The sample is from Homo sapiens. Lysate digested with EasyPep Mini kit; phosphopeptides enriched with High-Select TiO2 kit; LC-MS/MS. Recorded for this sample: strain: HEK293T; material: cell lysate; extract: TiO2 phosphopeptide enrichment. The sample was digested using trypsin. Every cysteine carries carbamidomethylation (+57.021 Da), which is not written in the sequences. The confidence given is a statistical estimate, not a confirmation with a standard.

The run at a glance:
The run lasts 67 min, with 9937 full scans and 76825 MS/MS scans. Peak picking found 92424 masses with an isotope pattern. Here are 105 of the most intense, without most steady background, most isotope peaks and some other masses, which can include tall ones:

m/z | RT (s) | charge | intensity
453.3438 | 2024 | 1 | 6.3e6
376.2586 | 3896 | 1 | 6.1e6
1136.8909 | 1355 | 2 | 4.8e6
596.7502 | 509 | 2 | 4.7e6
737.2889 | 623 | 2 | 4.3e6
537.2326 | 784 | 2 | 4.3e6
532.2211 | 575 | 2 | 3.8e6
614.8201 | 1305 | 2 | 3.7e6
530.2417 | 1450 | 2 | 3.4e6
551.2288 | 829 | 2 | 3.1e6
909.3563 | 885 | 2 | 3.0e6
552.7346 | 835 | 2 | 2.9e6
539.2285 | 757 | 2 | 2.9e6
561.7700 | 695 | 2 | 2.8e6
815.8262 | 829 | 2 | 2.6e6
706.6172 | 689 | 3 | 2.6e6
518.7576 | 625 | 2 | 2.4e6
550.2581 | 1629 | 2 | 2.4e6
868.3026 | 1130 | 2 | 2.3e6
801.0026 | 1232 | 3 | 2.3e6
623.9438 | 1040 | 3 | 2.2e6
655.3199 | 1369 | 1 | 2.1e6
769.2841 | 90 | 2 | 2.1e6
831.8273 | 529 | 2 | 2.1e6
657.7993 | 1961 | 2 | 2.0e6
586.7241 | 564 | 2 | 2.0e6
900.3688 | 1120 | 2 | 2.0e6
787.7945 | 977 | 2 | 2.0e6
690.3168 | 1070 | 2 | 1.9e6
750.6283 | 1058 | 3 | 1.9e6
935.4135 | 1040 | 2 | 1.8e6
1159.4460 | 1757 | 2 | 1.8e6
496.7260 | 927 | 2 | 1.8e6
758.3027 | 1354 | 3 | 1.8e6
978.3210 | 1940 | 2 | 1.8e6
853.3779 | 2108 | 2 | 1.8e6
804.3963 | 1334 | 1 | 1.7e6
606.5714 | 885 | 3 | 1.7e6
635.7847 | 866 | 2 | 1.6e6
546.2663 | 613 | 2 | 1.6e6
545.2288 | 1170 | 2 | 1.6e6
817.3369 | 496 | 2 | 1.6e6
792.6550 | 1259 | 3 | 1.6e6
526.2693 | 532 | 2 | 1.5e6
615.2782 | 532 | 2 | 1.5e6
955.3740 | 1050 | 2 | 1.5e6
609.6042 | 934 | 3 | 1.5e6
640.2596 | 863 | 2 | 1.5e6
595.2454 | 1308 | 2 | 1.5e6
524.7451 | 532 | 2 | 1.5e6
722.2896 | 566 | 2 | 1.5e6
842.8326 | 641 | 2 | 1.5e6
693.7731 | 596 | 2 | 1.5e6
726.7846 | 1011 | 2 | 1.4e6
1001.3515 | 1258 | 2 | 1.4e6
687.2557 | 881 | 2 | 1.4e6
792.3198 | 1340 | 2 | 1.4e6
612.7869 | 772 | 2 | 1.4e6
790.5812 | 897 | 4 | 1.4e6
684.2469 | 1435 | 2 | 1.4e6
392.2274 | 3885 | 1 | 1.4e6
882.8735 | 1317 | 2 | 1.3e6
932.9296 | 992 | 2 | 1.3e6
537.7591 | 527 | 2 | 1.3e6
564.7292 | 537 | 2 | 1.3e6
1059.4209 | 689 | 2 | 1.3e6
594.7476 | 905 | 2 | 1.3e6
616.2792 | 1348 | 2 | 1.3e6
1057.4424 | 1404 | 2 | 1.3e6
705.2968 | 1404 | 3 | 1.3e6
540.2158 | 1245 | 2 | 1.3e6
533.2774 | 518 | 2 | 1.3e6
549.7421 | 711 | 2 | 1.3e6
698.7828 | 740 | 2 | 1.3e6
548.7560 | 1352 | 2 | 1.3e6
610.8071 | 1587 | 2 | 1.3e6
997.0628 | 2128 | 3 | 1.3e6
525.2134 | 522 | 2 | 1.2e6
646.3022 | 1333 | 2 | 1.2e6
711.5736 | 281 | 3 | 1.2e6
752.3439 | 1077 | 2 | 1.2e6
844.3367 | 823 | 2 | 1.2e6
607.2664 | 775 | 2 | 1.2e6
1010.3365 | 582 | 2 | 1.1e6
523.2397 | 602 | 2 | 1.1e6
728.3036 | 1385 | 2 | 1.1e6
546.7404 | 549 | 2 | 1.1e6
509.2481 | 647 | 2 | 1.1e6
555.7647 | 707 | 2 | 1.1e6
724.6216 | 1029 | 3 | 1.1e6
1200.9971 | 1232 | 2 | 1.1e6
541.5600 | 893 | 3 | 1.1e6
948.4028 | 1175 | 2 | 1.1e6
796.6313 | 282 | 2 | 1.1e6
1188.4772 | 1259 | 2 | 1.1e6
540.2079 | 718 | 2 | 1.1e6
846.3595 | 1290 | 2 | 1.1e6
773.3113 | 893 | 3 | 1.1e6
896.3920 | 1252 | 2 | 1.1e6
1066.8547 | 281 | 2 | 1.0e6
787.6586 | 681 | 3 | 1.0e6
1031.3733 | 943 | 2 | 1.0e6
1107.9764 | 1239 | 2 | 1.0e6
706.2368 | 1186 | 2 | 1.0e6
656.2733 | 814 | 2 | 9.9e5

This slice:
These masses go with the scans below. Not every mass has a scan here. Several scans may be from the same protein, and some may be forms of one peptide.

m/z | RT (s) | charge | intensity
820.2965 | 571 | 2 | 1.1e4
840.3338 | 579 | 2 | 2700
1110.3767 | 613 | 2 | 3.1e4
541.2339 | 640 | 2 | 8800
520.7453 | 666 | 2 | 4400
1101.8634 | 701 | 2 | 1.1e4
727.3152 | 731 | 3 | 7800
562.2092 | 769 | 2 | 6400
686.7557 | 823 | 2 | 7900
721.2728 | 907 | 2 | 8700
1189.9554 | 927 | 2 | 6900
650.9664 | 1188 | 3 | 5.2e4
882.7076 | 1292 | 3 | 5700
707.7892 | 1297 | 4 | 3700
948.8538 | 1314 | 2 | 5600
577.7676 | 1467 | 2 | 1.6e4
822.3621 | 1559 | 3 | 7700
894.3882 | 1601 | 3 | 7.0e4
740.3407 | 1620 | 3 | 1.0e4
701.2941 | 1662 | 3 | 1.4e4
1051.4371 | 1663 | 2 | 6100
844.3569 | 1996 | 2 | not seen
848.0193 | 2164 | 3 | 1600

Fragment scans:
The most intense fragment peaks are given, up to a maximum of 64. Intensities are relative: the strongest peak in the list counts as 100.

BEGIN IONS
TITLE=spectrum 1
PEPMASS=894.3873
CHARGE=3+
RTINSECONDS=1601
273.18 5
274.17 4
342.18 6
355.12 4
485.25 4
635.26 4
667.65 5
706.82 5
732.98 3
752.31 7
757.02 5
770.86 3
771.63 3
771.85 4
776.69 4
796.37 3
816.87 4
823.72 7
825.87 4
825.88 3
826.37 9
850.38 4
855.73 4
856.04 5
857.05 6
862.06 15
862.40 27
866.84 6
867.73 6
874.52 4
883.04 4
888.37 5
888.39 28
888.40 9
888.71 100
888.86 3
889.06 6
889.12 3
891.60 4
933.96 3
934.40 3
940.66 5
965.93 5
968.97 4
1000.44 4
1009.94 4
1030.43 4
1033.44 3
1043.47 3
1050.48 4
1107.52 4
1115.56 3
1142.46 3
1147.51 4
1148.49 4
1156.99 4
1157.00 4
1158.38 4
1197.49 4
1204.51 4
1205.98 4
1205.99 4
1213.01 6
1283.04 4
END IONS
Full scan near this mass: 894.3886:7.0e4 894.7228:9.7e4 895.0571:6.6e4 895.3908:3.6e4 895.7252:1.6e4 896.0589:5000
Explained peaks: 752.31 (y6+); 635.26 (y10++); 825.87 (y13++ +PQR); 1030.43 (y16++ +LES(+79.97)); 1213.01 (y19++ +DLH); 706.82 (b11++); 770.86 (b12++ +Q); 342.18 (y3-NH3+); 1043.47 (y9-H3PO4+); 816.87 (y13-H2O++); 1204.51 (y19-NH3++); 355.12 (b3-NH3+); 888.39 (prec-H2O+++); 888.71 (prec-NH3+++)
Peptide call: QQDLHLES(+79.97)PQRQPEYS(+79.97)PESPR [low, 45%]; QQDLHLES(+79.97)PQRQPEYSPES(+79.97)PR [low, 40%]
Localization is not certain.

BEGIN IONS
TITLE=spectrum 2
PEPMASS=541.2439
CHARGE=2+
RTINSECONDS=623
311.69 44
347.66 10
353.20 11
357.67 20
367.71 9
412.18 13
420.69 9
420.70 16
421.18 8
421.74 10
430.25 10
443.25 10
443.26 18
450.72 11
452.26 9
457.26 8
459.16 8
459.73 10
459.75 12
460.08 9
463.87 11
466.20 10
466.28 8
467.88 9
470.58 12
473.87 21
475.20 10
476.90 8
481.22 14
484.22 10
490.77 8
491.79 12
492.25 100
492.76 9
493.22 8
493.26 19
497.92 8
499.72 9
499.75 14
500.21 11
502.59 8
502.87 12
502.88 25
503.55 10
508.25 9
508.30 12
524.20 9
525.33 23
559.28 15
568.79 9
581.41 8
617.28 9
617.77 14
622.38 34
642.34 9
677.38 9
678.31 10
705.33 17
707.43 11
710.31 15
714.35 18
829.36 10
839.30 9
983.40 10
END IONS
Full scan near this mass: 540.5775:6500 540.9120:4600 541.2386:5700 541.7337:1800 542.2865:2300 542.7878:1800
Explained peaks: no assignments
Peptide call: unknown

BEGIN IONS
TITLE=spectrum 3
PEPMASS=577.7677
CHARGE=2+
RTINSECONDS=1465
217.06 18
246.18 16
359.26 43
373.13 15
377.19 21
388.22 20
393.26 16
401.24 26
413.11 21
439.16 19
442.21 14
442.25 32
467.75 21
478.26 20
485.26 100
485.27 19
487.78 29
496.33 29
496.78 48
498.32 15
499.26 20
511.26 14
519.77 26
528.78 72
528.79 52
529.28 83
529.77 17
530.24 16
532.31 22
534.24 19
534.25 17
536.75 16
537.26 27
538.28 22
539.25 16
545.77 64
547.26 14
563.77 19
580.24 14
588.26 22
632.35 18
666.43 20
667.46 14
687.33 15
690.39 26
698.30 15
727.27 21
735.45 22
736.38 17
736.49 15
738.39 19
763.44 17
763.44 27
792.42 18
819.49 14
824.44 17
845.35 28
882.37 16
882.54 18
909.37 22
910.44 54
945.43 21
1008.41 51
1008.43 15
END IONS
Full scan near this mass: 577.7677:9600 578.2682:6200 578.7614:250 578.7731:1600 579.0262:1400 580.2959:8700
Explained peaks: 246.18 (y2+ +VK); 359.26 (y3+ +L); 496.33 (y4+ +H); 666.43 (y6+ +GL); 534.25 (y9++ +SM(+15.99)S(+79.97)); 909.37 (b8+); 1008.41 (b9+ +V); 735.45 (y7-H3PO4+); 485.26 (y9-H3PO4++); 698.30 (b7-H3PO4+); 910.44 (b9-H3PO4+); 528.78 (prec-H3PO4++); 545.77 (prec-CH4SO++); 529.28 (prec-H3PO4++ iso1)
Peptide call: SSM(+15.99)S(+79.97)GLHLVK [fairly high, 85%]; SS(+79.97)M(+15.99)SGLHLVK [very low, 15%]
Localization is not certain.

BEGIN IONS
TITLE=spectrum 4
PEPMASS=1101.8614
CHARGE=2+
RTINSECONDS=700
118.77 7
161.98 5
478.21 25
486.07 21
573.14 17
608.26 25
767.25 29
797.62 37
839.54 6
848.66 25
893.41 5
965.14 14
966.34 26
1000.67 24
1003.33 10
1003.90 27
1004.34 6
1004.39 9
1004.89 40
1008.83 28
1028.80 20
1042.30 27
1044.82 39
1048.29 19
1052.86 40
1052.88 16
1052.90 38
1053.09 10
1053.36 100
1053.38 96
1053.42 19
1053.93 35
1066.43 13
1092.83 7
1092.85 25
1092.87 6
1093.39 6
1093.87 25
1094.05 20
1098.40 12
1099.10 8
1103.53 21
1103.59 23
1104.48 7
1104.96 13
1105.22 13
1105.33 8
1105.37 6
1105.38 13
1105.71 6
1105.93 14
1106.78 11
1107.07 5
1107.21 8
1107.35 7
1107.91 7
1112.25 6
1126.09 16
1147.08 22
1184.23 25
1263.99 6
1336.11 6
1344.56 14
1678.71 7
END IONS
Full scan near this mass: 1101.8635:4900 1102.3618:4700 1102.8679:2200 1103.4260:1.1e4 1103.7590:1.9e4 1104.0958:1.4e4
Explained peaks: 478.21 (y4+); 1003.33 (y8+); 1028.80 (b17++); 1052.88 (prec-H3PO4++); 1092.85 (prec-H2O++)
Peptide call: (-17.03)-QNGSNDS(+79.97)DRYS(+79.97)DNEEDSK [very low, 20%]; (-17.03)-QNGSNDSDRY(+79.97)S(+79.97)DNEEDSK [very low, 20%]; (-17.03)-QNGSNDS(+79.97)DRY(+79.97)SDNEEDSK [very low, 5%]
Localization is not certain.

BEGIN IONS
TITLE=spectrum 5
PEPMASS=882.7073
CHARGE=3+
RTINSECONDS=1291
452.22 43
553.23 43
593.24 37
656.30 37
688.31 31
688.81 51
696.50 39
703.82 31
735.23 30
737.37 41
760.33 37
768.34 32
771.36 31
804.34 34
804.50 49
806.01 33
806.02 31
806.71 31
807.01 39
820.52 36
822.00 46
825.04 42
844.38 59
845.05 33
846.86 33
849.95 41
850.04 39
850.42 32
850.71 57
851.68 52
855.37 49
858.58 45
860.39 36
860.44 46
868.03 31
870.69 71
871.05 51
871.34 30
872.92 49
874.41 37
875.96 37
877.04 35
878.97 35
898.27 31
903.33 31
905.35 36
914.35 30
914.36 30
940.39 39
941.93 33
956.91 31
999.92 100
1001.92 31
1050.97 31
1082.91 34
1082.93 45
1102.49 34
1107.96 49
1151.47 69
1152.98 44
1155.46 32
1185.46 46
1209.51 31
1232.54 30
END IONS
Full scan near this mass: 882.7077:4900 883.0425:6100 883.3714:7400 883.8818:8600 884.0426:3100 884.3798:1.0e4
Explained peaks: 553.23 (y10++); 999.92 (y19++); 1107.96 (y21++ +SE); 1185.46 (b12+); 940.39 (b19++); 1151.47 (b23++); 1102.49 (y22-H3PO4++); 804.34 (b9-H3PO4+); 1152.98 (b24-H3PO4++); 850.04 (prec-H3PO4+++); 877.04 (prec-NH3+++)
Peptide call: GSSLSSESS(+79.97)PVSSPATNHSS(+79.97)PASTPK [very low, 15%]; GSSLSSESSPVSS(+79.97)PATNHSS(+79.97)PASTPK [very low, 10%]; GSSLSSESSPVSSPATNHS(+79.97)S(+79.97)PASTPK [very low, 5%]; GSSLSSESSPVSSPATNHSS(+79.97)PAST(+79.97)PK [very low, 5%]
Localization is not certain.

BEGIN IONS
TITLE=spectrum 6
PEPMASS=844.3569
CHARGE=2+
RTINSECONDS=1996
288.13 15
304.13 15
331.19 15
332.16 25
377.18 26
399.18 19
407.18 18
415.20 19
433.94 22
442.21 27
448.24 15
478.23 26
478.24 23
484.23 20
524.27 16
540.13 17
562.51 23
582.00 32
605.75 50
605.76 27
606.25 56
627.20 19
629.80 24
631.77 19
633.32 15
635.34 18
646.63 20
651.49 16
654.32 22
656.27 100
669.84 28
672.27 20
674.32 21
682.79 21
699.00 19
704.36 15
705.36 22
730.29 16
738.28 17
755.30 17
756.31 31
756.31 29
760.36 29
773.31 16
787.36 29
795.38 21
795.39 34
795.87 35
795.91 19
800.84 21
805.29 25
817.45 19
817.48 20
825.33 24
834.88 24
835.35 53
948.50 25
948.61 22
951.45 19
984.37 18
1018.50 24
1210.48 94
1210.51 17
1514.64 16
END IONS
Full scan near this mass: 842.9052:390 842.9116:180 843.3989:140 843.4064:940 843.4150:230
Explained peaks: 448.24 (y4+); 1210.48 (y10+); 605.75 (y10++); 656.27 (y11++ +T); 377.18 (b4+); 478.23 (b5+ +T); 682.79 (y12-H2O++); 756.31 (y13-H2O++); 288.13 (b3-H2O+); 795.38 (prec-H3PO4++); 835.35 (prec-H2O++); 606.25 (y10++ iso1); 795.87 (prec-H3PO4++ iso1)
Peptide call: ASFATPY(+79.97)GYAMETAK [very low, 35%]; ASFATPYGY(+79.97)AMETAK [very low, 20%]
Localization is not certain.

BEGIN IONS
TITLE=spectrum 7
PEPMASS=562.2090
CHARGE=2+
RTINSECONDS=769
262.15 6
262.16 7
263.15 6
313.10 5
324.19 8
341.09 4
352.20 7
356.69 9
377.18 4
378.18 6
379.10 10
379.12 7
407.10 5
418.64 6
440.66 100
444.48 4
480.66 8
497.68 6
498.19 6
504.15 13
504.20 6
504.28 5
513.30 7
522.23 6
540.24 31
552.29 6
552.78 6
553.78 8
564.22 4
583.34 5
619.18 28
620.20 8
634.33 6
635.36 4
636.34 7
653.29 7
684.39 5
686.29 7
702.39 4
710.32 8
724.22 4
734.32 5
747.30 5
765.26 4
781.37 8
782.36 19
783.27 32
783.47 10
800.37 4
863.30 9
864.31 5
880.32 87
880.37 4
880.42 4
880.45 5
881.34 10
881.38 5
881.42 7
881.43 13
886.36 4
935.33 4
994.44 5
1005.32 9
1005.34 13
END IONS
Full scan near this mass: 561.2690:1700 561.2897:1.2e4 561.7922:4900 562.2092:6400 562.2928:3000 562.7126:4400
Explained peaks: 262.15 (y2+ +SR); 377.18 (y3+ +D); 540.24 (y4+ +Y); 783.27 (y5+ +Y(+79.97)); 880.32 (y6+ +P); 440.66 (y6++); 497.68 (y7++ +N); 522.23 (y4-H2O+); 765.26 (y5-H2O+); 863.30 (y6-NH3+); 341.09 (int. PY(+79.97)); 379.10 (int. Y(+79.97)Y-CO); 407.10 (int. Y(+79.97)Y); 504.15 (int. PY(+79.97)Y); 619.18 (int. PY(+79.97)YD)
Peptide call: ENPY(+79.97)YDSR [fairly high, 85%]; ENPYY(+79.97)DSR [very low, 15%]
Localization is not certain.

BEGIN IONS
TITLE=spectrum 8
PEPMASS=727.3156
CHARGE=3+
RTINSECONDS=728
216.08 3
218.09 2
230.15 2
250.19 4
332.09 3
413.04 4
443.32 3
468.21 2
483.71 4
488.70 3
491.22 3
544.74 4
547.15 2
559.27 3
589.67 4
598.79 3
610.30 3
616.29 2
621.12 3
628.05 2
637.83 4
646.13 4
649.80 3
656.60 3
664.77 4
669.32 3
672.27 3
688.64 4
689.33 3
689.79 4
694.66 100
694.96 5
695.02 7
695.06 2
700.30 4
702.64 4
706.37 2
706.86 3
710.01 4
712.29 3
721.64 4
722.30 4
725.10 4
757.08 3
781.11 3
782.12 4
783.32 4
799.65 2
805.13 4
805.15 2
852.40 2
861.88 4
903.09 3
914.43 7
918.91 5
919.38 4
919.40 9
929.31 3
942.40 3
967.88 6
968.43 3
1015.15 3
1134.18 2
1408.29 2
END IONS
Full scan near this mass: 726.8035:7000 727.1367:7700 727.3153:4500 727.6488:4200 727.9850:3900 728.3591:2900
Explained peaks: 852.40 (y8+); 559.27 (y11++ +PPA); 914.43 (y17++); 664.77 (b12++); 967.88 (b18++); 968.43 (b19-H3PO4++); 694.66 (prec-H3PO4+++); 721.64 (prec-NH3+++)
Peptide call: GS(+79.97)QNSSEHRPPASSTSEDVK [medium, 75%]; GSQNS(+79.97)SEHRPPASSTSEDVK [very low, 10%]; GSQNSS(+79.97)EHRPPASSTSEDVK [very low, 5%]
Localization is not certain.

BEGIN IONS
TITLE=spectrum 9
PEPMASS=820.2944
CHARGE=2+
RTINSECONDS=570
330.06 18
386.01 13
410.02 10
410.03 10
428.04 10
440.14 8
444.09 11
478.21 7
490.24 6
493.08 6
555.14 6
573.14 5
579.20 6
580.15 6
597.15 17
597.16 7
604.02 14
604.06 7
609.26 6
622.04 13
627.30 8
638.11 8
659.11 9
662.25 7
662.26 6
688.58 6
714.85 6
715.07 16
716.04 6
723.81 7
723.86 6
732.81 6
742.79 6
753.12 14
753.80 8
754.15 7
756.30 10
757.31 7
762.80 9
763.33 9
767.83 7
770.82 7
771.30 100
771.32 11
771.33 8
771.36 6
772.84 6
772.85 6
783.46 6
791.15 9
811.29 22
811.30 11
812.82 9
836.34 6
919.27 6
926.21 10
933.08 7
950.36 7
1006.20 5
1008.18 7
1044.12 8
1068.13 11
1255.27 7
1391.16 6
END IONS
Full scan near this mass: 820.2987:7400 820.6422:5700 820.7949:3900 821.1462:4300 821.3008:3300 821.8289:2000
Explained peaks: 478.21 (y4+); 836.34 (y7+ +DNE); 919.27 (b7+); 771.30 (prec-H3PO4++); 811.29 (prec-H2O++)
Peptide call: DS(+79.97)DRYSDNEEDSK [very low, 20%]; DSDRYS(+79.97)DNEEDSK [very low, 10%]; DSDRY(+79.97)SDNEEDSK [very low, 5%]
Localization is not certain.

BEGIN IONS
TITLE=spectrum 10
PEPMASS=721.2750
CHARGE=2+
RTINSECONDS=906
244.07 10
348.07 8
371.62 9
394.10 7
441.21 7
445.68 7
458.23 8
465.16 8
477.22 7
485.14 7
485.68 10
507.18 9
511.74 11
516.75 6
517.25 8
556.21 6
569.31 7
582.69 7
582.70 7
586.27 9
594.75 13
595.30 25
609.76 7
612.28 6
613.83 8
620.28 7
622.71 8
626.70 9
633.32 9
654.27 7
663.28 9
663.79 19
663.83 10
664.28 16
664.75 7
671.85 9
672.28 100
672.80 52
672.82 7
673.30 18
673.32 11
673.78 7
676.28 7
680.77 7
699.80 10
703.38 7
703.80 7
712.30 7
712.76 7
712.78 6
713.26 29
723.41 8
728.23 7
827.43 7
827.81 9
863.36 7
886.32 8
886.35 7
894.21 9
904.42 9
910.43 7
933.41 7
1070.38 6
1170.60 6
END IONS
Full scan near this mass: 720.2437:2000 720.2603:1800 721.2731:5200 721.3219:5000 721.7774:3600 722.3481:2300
Explained peaks: 556.21 (y4+); 886.32 (b8+); 458.23 (y4-H3PO4+); 595.30 (y5-H3PO4+); 1070.38 (b10-H3PO4+); 672.28 (prec-H3PO4++); 712.76 (prec-NH3++)
Peptide call: CGSSEDLHDS(+79.97)VR [fairly high, 90%]

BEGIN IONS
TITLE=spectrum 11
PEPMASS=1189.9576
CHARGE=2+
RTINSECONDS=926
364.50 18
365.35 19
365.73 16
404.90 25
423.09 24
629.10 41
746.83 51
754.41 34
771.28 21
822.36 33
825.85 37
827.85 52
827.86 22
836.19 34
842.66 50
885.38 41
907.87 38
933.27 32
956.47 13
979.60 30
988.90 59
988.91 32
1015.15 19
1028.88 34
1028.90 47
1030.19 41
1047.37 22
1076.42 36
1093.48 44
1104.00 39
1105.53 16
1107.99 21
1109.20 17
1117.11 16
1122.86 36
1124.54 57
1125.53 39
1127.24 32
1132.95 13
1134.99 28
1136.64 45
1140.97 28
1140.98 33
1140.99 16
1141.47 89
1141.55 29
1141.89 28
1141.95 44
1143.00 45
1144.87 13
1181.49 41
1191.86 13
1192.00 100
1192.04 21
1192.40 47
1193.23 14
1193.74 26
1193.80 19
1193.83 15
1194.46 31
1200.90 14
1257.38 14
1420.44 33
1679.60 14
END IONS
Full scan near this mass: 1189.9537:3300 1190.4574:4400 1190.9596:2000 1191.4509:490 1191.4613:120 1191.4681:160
Explained peaks: no assignments
Peptide call: no confident match

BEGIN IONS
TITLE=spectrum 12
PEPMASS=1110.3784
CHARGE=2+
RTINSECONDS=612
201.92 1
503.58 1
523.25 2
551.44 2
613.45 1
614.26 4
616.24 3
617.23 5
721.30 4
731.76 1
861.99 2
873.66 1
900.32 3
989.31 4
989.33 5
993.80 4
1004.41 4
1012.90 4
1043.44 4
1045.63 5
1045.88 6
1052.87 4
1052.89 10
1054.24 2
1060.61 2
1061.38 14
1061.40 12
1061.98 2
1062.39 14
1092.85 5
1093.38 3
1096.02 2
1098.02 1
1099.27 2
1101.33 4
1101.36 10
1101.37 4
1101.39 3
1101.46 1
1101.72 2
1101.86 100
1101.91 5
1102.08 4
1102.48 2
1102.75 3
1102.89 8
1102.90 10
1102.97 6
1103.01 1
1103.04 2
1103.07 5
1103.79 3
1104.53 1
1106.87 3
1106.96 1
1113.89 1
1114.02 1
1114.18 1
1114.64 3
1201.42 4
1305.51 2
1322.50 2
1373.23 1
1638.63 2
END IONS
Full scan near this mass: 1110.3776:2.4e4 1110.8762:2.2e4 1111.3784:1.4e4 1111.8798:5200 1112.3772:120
Explained peaks: 721.30 (y6+); 1322.50 (y10+); 989.33 (y16++); 616.24 (b6+); 993.80 (b16++); 1061.38 (prec-H3PO4++); 1101.37 (prec-H2O++); 1101.86 (prec-NH3++)
Peptide call: QNGSNDS(+79.97)DRY(+79.97)SDNEEDSK [very low, 30%]; QNGSNDS(+79.97)DRYS(+79.97)DNEEDSK [very low, 25%]; QNGS(+79.97)NDSDRYS(+79.97)DNEEDSK [very low, 10%]; QNGSNDSDRY(+79.97)S(+79.97)DNEEDSK [very low, 5%]
Localization is not certain.

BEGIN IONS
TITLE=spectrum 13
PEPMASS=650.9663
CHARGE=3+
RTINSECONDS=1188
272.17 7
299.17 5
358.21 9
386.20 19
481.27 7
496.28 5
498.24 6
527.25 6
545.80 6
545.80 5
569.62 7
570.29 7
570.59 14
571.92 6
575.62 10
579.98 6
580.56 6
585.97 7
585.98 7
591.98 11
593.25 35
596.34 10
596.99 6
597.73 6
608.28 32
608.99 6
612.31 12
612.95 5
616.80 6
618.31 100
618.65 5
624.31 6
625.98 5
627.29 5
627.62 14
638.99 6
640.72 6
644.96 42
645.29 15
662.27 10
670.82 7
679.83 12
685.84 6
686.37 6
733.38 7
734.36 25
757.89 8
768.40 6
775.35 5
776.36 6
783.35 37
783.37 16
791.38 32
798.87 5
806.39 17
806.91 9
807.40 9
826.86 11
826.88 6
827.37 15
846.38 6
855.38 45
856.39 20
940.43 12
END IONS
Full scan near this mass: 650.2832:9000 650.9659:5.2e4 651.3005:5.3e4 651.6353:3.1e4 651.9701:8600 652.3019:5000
Explained peaks: 272.17 (y2+ +PR); 593.25 (y5+ +PGS(+79.97)); 783.35 (y13++); 826.86 (y14++ +S); 855.38 (y15++ +G); 570.59 (y15+++); 608.28 (y16+++ +L); 940.43 (y17++ +G); 627.29 (y17+++); 299.17 (b4+); 386.20 (b5+ +S); 612.31 (b7+ +PE); 768.40 (b8+ +R); 545.80 (b11++ +PPK); 596.34 (b12++ +T); 679.83 (b13++ +S(+79.97)); 662.27 (y6-H3PO4+); 685.84 (y12-H3PO4++); 734.36 (y13-H3PO4++); 806.39 (y15-H3PO4++); 846.38 (y15-H2O++); 670.82 (b13-H2O++); 791.38 (b16-H3PO4++); 358.21 (a5+); 618.31 (prec-H3PO4+++); 644.96 (prec-H2O+++); 645.29 (prec-NH3+++); 827.37 (y14++ iso1)
Peptide call: AGLGSPERPPKTS(+79.97)PGS(+79.97)PR [fairly high, 95%]

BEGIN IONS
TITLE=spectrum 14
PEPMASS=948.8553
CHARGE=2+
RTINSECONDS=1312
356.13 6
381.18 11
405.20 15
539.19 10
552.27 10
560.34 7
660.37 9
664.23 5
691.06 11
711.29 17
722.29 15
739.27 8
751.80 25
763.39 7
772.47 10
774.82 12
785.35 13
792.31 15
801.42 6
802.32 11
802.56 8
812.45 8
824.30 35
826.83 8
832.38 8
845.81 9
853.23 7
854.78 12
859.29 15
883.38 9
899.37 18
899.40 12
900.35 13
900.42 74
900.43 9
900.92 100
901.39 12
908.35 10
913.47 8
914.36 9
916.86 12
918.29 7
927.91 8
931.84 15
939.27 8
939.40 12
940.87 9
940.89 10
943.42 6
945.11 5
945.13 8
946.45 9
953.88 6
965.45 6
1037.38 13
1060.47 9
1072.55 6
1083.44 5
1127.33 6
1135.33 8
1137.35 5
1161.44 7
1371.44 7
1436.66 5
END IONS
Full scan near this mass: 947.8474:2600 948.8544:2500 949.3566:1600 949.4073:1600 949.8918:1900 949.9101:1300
Explained peaks: 405.20 (y3+ +EEK); 552.27 (y4+ +F); 739.27 (b6+); 832.38 (y7-H3PO4+); 1060.47 (y9-H3PO4+); 774.82 (y13-H3PO4++); 916.86 (prec-CH4SO++)
Peptide call: YSPDEM(+15.99)NNS(+79.97)PNFEEK [fairly high, 90%]

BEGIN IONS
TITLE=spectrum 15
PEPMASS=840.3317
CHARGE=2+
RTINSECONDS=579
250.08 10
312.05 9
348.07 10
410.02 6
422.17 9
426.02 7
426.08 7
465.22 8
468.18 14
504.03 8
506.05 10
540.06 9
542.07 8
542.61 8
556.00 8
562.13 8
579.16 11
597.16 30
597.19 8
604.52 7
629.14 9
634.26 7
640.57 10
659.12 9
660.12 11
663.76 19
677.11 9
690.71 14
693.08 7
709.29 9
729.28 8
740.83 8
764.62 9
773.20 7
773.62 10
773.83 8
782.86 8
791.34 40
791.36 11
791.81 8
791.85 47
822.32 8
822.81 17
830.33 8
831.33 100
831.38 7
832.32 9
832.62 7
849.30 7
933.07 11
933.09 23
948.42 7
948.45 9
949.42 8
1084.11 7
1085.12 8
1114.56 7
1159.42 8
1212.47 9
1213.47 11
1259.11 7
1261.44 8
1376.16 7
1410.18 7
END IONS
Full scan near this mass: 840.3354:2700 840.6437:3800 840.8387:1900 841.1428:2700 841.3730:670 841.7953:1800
Explained peaks: 948.42 (y9+); 1212.47 (y11+ +PS(+79.97)); 663.76 (y12++ +N); 468.18 (b4+); 1159.42 (b10+); 634.26 (b6-H3PO4+); 791.34 (prec-H3PO4++); 831.33 (prec-H2O++); 791.85 (prec-H3PO4++ iso1); 1213.47 (y11+ iso1)
Peptide call: EHSNPS(+79.97)PSQDTDGTK [fairly high, 85%]

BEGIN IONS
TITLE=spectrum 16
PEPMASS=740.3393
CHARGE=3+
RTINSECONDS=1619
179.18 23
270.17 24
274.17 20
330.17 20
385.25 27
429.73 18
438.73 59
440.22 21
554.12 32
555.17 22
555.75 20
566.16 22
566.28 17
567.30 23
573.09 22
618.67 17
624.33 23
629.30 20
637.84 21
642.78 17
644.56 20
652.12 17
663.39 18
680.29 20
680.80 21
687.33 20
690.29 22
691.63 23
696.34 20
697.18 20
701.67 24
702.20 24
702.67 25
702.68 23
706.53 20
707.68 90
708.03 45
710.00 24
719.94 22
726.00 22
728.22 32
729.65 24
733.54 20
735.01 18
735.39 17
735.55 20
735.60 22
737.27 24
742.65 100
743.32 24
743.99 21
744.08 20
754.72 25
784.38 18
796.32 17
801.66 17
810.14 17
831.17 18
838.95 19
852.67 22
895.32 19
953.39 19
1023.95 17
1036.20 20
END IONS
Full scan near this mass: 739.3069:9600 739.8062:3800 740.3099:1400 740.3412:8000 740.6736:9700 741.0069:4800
Explained peaks: 385.25 (y3+ +PLR); 566.28 (y4+ +T(+79.97)); 438.73 (y7++ +PGR); 784.38 (y13++); 429.73 (y7-H2O++); 735.39 (y13-H3PO4++); 707.68 (prec-H3PO4+++)
Peptide call: SGTT(+79.97)PKPVINST(+79.97)PGRT(+79.97)PLR [very low, 20%]; SGTT(+79.97)PKPVINS(+79.97)TPGRT(+79.97)PLR [very low, 10%]; S(+79.97)GTTPKPVINST(+79.97)PGRT(+79.97)PLR [very low, 5%]
Localization is not certain.

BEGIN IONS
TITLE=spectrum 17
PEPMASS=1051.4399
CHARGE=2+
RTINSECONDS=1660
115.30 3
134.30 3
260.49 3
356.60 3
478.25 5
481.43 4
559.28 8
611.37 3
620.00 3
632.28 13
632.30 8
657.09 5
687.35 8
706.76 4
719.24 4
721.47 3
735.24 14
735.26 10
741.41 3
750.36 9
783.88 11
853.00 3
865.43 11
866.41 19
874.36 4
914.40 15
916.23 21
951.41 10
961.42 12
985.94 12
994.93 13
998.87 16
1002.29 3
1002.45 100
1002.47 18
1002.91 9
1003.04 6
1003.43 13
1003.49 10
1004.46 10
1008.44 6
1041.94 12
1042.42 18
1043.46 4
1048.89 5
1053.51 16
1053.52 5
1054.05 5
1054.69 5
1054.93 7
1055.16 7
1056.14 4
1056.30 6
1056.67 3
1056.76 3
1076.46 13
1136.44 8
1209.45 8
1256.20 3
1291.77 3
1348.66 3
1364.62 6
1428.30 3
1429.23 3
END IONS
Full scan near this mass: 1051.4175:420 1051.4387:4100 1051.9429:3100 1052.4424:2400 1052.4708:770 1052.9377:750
Explained peaks: 632.28 (y5+); 866.41 (y7+ +PH); 914.40 (y15++); 735.26 (b6+); 961.42 (b8+ +LI); 1076.46 (b9+ +D); 750.36 (b7-H3PO4+); 1002.45 (prec-H3PO4++); 1042.42 (prec-H2O++); 687.35 (int. PS(+79.97)PVLI)
Peptide call: NCPS(+79.97)PVLIDCPHPNCNK [fairly high, 90%]

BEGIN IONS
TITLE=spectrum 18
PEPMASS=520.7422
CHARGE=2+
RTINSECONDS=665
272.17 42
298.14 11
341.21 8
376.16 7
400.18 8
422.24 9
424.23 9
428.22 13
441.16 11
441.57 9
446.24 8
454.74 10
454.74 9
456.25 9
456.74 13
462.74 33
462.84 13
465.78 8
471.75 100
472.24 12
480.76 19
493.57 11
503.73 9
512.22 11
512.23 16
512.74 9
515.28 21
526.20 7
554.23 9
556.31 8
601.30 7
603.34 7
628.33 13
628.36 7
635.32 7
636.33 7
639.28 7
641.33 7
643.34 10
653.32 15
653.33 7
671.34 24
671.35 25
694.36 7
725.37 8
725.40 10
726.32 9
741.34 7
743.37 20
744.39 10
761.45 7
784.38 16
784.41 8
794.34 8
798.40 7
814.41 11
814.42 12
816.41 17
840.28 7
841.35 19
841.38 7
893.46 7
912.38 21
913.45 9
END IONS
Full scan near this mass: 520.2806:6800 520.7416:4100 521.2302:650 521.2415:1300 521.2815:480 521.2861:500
Explained peaks: 272.17 (y2+ +PR); 526.20 (y4+ +SS(+79.97)); 639.28 (y5+ +L); 726.32 (y6+ +S); 841.35 (y7+ +D); 912.38 (y8+ +A); 515.28 (b5+); 428.22 (y4-H3PO4+); 628.33 (y6-H3PO4+); 743.37 (y7-H3PO4+); 814.41 (y8-H3PO4+); 298.14 (b3-NH3+); 671.34 (b7-H3PO4+); 376.16 (b7-H2O++); 471.75 (prec-H3PO4++); 512.23 (prec-NH3++)
Peptide call: KADSLSS(+79.97)PR [fairly high, 95%]

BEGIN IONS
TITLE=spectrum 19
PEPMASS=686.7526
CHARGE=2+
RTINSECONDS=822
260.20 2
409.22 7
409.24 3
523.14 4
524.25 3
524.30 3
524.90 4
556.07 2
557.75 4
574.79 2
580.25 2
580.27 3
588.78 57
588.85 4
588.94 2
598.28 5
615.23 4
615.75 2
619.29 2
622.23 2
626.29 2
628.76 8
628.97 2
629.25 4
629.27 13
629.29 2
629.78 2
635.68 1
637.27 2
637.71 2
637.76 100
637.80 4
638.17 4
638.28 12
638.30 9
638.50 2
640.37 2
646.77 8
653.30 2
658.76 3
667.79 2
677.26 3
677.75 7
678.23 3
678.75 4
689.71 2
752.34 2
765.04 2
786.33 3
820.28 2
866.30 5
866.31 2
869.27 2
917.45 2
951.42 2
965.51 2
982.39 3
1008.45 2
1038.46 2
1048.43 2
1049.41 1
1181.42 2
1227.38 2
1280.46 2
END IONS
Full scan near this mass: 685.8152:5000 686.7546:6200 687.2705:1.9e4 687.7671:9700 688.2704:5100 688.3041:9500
Explained peaks: 409.22 (y3+ +FSR); 524.25 (y4+ +D); 653.30 (y5+ +E); 820.28 (y6+ +S(+79.97)); 1049.41 (y8+ +TQ); 951.42 (y8-H3PO4+); 622.23 (b5-H3PO4+); 866.30 (b7-H3PO4+); 637.76 (prec-H3PO4++); 677.75 (prec-H2O++); 678.23 (prec-NH3++)
Peptide call: RS(+79.97)TQS(+79.97)EDFSR [fairly high, 85%]; RST(+79.97)QS(+79.97)EDFSR [very low, 5%]
Localization is not certain.

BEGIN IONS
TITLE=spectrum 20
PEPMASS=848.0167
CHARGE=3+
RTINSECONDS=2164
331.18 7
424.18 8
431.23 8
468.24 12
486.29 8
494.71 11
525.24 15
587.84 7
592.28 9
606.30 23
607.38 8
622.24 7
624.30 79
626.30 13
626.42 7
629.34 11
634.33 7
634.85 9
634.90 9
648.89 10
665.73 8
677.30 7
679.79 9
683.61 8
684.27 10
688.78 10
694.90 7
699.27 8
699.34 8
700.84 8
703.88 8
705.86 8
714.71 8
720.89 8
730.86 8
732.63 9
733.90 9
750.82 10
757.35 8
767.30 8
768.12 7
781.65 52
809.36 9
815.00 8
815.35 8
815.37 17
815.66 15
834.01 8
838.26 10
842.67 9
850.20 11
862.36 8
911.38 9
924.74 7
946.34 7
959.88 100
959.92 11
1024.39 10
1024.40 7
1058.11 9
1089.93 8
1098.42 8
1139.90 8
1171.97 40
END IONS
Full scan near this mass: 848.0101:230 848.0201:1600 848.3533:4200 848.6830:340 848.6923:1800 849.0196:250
Explained peaks: 688.78 (y11++); 959.88 (y17++); 1024.40 (y18++ +E); 815.00 (y21+++ +TFF); 624.30 (b5+); 677.30 (y5-H2O+); 679.79 (y11-H2O++); 862.36 (y16-H3PO4++); 606.30 (b5-H2O+); 815.35 (prec-H3PO4+++); 424.18 (int. FFE); 525.24 (int. TFFE)
Peptide call: VTFFEPGSGDENGTS(+79.97)NKEDEFR [low, 40%]; VTFFEPGSGDENGT(+79.97)SNKEDEFR [very low, 15%]
Localization is not certain.

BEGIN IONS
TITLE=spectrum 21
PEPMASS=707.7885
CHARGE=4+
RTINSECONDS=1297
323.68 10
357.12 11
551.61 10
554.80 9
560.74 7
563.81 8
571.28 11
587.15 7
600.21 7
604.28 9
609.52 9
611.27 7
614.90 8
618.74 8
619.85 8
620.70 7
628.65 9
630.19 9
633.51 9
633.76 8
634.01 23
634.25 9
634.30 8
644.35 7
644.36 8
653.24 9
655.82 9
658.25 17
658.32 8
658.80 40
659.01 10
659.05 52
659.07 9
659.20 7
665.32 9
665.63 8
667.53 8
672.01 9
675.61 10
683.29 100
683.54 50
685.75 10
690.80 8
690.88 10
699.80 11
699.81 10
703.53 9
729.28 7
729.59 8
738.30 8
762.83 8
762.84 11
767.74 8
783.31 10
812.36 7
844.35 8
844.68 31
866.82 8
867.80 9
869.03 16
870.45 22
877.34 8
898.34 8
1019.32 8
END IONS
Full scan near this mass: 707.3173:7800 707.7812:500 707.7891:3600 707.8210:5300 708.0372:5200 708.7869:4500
Explained peaks: 644.35 (y6+); 870.45 (y8+ +PE); 563.81 (y11++ +GAK); 1019.32 (b9+); 653.24 (b12++ +SKA); 554.80 (y11-H2O++); 655.82 (y13-H3PO4++); 866.82 (b17-H3PO4++); 683.29 (prec-H3PO4++++); 703.53 (prec-NH3++++); 683.54 (prec-H3PO4++++ iso1)
Peptide call: KAPS(+79.97)ASDS(+79.97)DSKADS(+79.97)DGAKPEPVAMAR [very low, 5%]; KAPS(+79.97)AS(+79.97)DSDSKADS(+79.97)DGAKPEPVAMAR [very low, 5%]; KAPSAS(+79.97)DS(+79.97)DSKADS(+79.97)DGAKPEPVAMAR [very low, 5%]; KAPS(+79.97)ASDSDS(+79.97)KADS(+79.97)DGAKPEPVAMAR [very low, 5%]
Localization is not certain.

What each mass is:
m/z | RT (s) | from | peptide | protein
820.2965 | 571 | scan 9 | DS(+79.97)DRYSDNEEDSK (only a guess) | TMPO, if the peptide is right
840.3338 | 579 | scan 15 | EHSNPS(+79.97)PSQDTDGTK | SIPA1L3
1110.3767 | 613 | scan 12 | QNGSNDS(+79.97)DRY(+79.97)SDNEEDSK (only a guess) | TMPO, if the peptide is right
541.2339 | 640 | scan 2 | not assigned | -
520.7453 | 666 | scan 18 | KADSLSS(+79.97)PR | BLTP3A
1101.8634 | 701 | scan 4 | (-17.03)-QNGSNDS(+79.97)DRYS(+79.97)DNEEDSK (only a guess) | TMPO, if the peptide is right
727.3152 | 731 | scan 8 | GS(+79.97)QNSSEHRPPASSTSEDVK (site uncertain) | ZNF609
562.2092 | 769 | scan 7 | ENPY(+79.97)YDSR (site uncertain) | CLTC
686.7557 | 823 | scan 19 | RS(+79.97)TQS(+79.97)EDFSR (site uncertain) | RASAL2
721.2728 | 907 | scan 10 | CGSSEDLHDS(+79.97)VR | HDGFL2
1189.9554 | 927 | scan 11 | not assigned | -
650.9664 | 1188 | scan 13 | AGLGSPERPPKTS(+79.97)PGS(+79.97)PR | CCDC86
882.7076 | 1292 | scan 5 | GSSLSSESS(+79.97)PVSSPATNHSS(+79.97)PASTPK (only a guess) | GSE1, if the peptide is right
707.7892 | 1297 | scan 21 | KAPS(+79.97)ASDS(+79.97)DSKADS(+79.97)DGAKPEPVAMAR (only a guess) | HDGFL2, if the peptide is right
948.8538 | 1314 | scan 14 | YSPDEM(+15.99)NNS(+79.97)PNFEEK | GSE1
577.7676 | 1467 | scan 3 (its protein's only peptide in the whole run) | SSM(+15.99)S(+79.97)GLHLVK (site uncertain) | ACACA (rests on one peptide)
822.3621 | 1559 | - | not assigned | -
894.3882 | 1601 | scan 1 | QQDLHLES(+79.97)PQRQPEYS(+79.97)PESPR (site uncertain) | CCDC86
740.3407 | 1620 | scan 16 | SGTT(+79.97)PKPVINST(+79.97)PGRT(+79.97)PLR (only a guess) | CDC5L, if the peptide is right
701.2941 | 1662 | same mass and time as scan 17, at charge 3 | NCPS(+79.97)PVLIDCPHPNCNK | ZNF609
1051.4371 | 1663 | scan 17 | NCPS(+79.97)PVLIDCPHPNCNK | ZNF609
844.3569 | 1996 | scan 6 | ASFATPY(+79.97)GYAMETAK (only a guess) | ASMTL, if the peptide is right
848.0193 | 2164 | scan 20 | VTFFEPGSGDENGTS(+79.97)NKEDEFR (only a guess) | STAU1, if the peptide is right

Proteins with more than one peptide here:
- Scans 1 and 13: 2 peptides of Coiled-coil domain-containing protein 86 (CCDC86, Q9H6F5). These scans cover residues 54-71 and 95-115 of its 360 residues.
- Scans 8 and 17: 2 peptides of Zinc finger protein 609 (ZNF609, O15014). These scans cover residues 412-431 and 488-504 of its 1411 residues.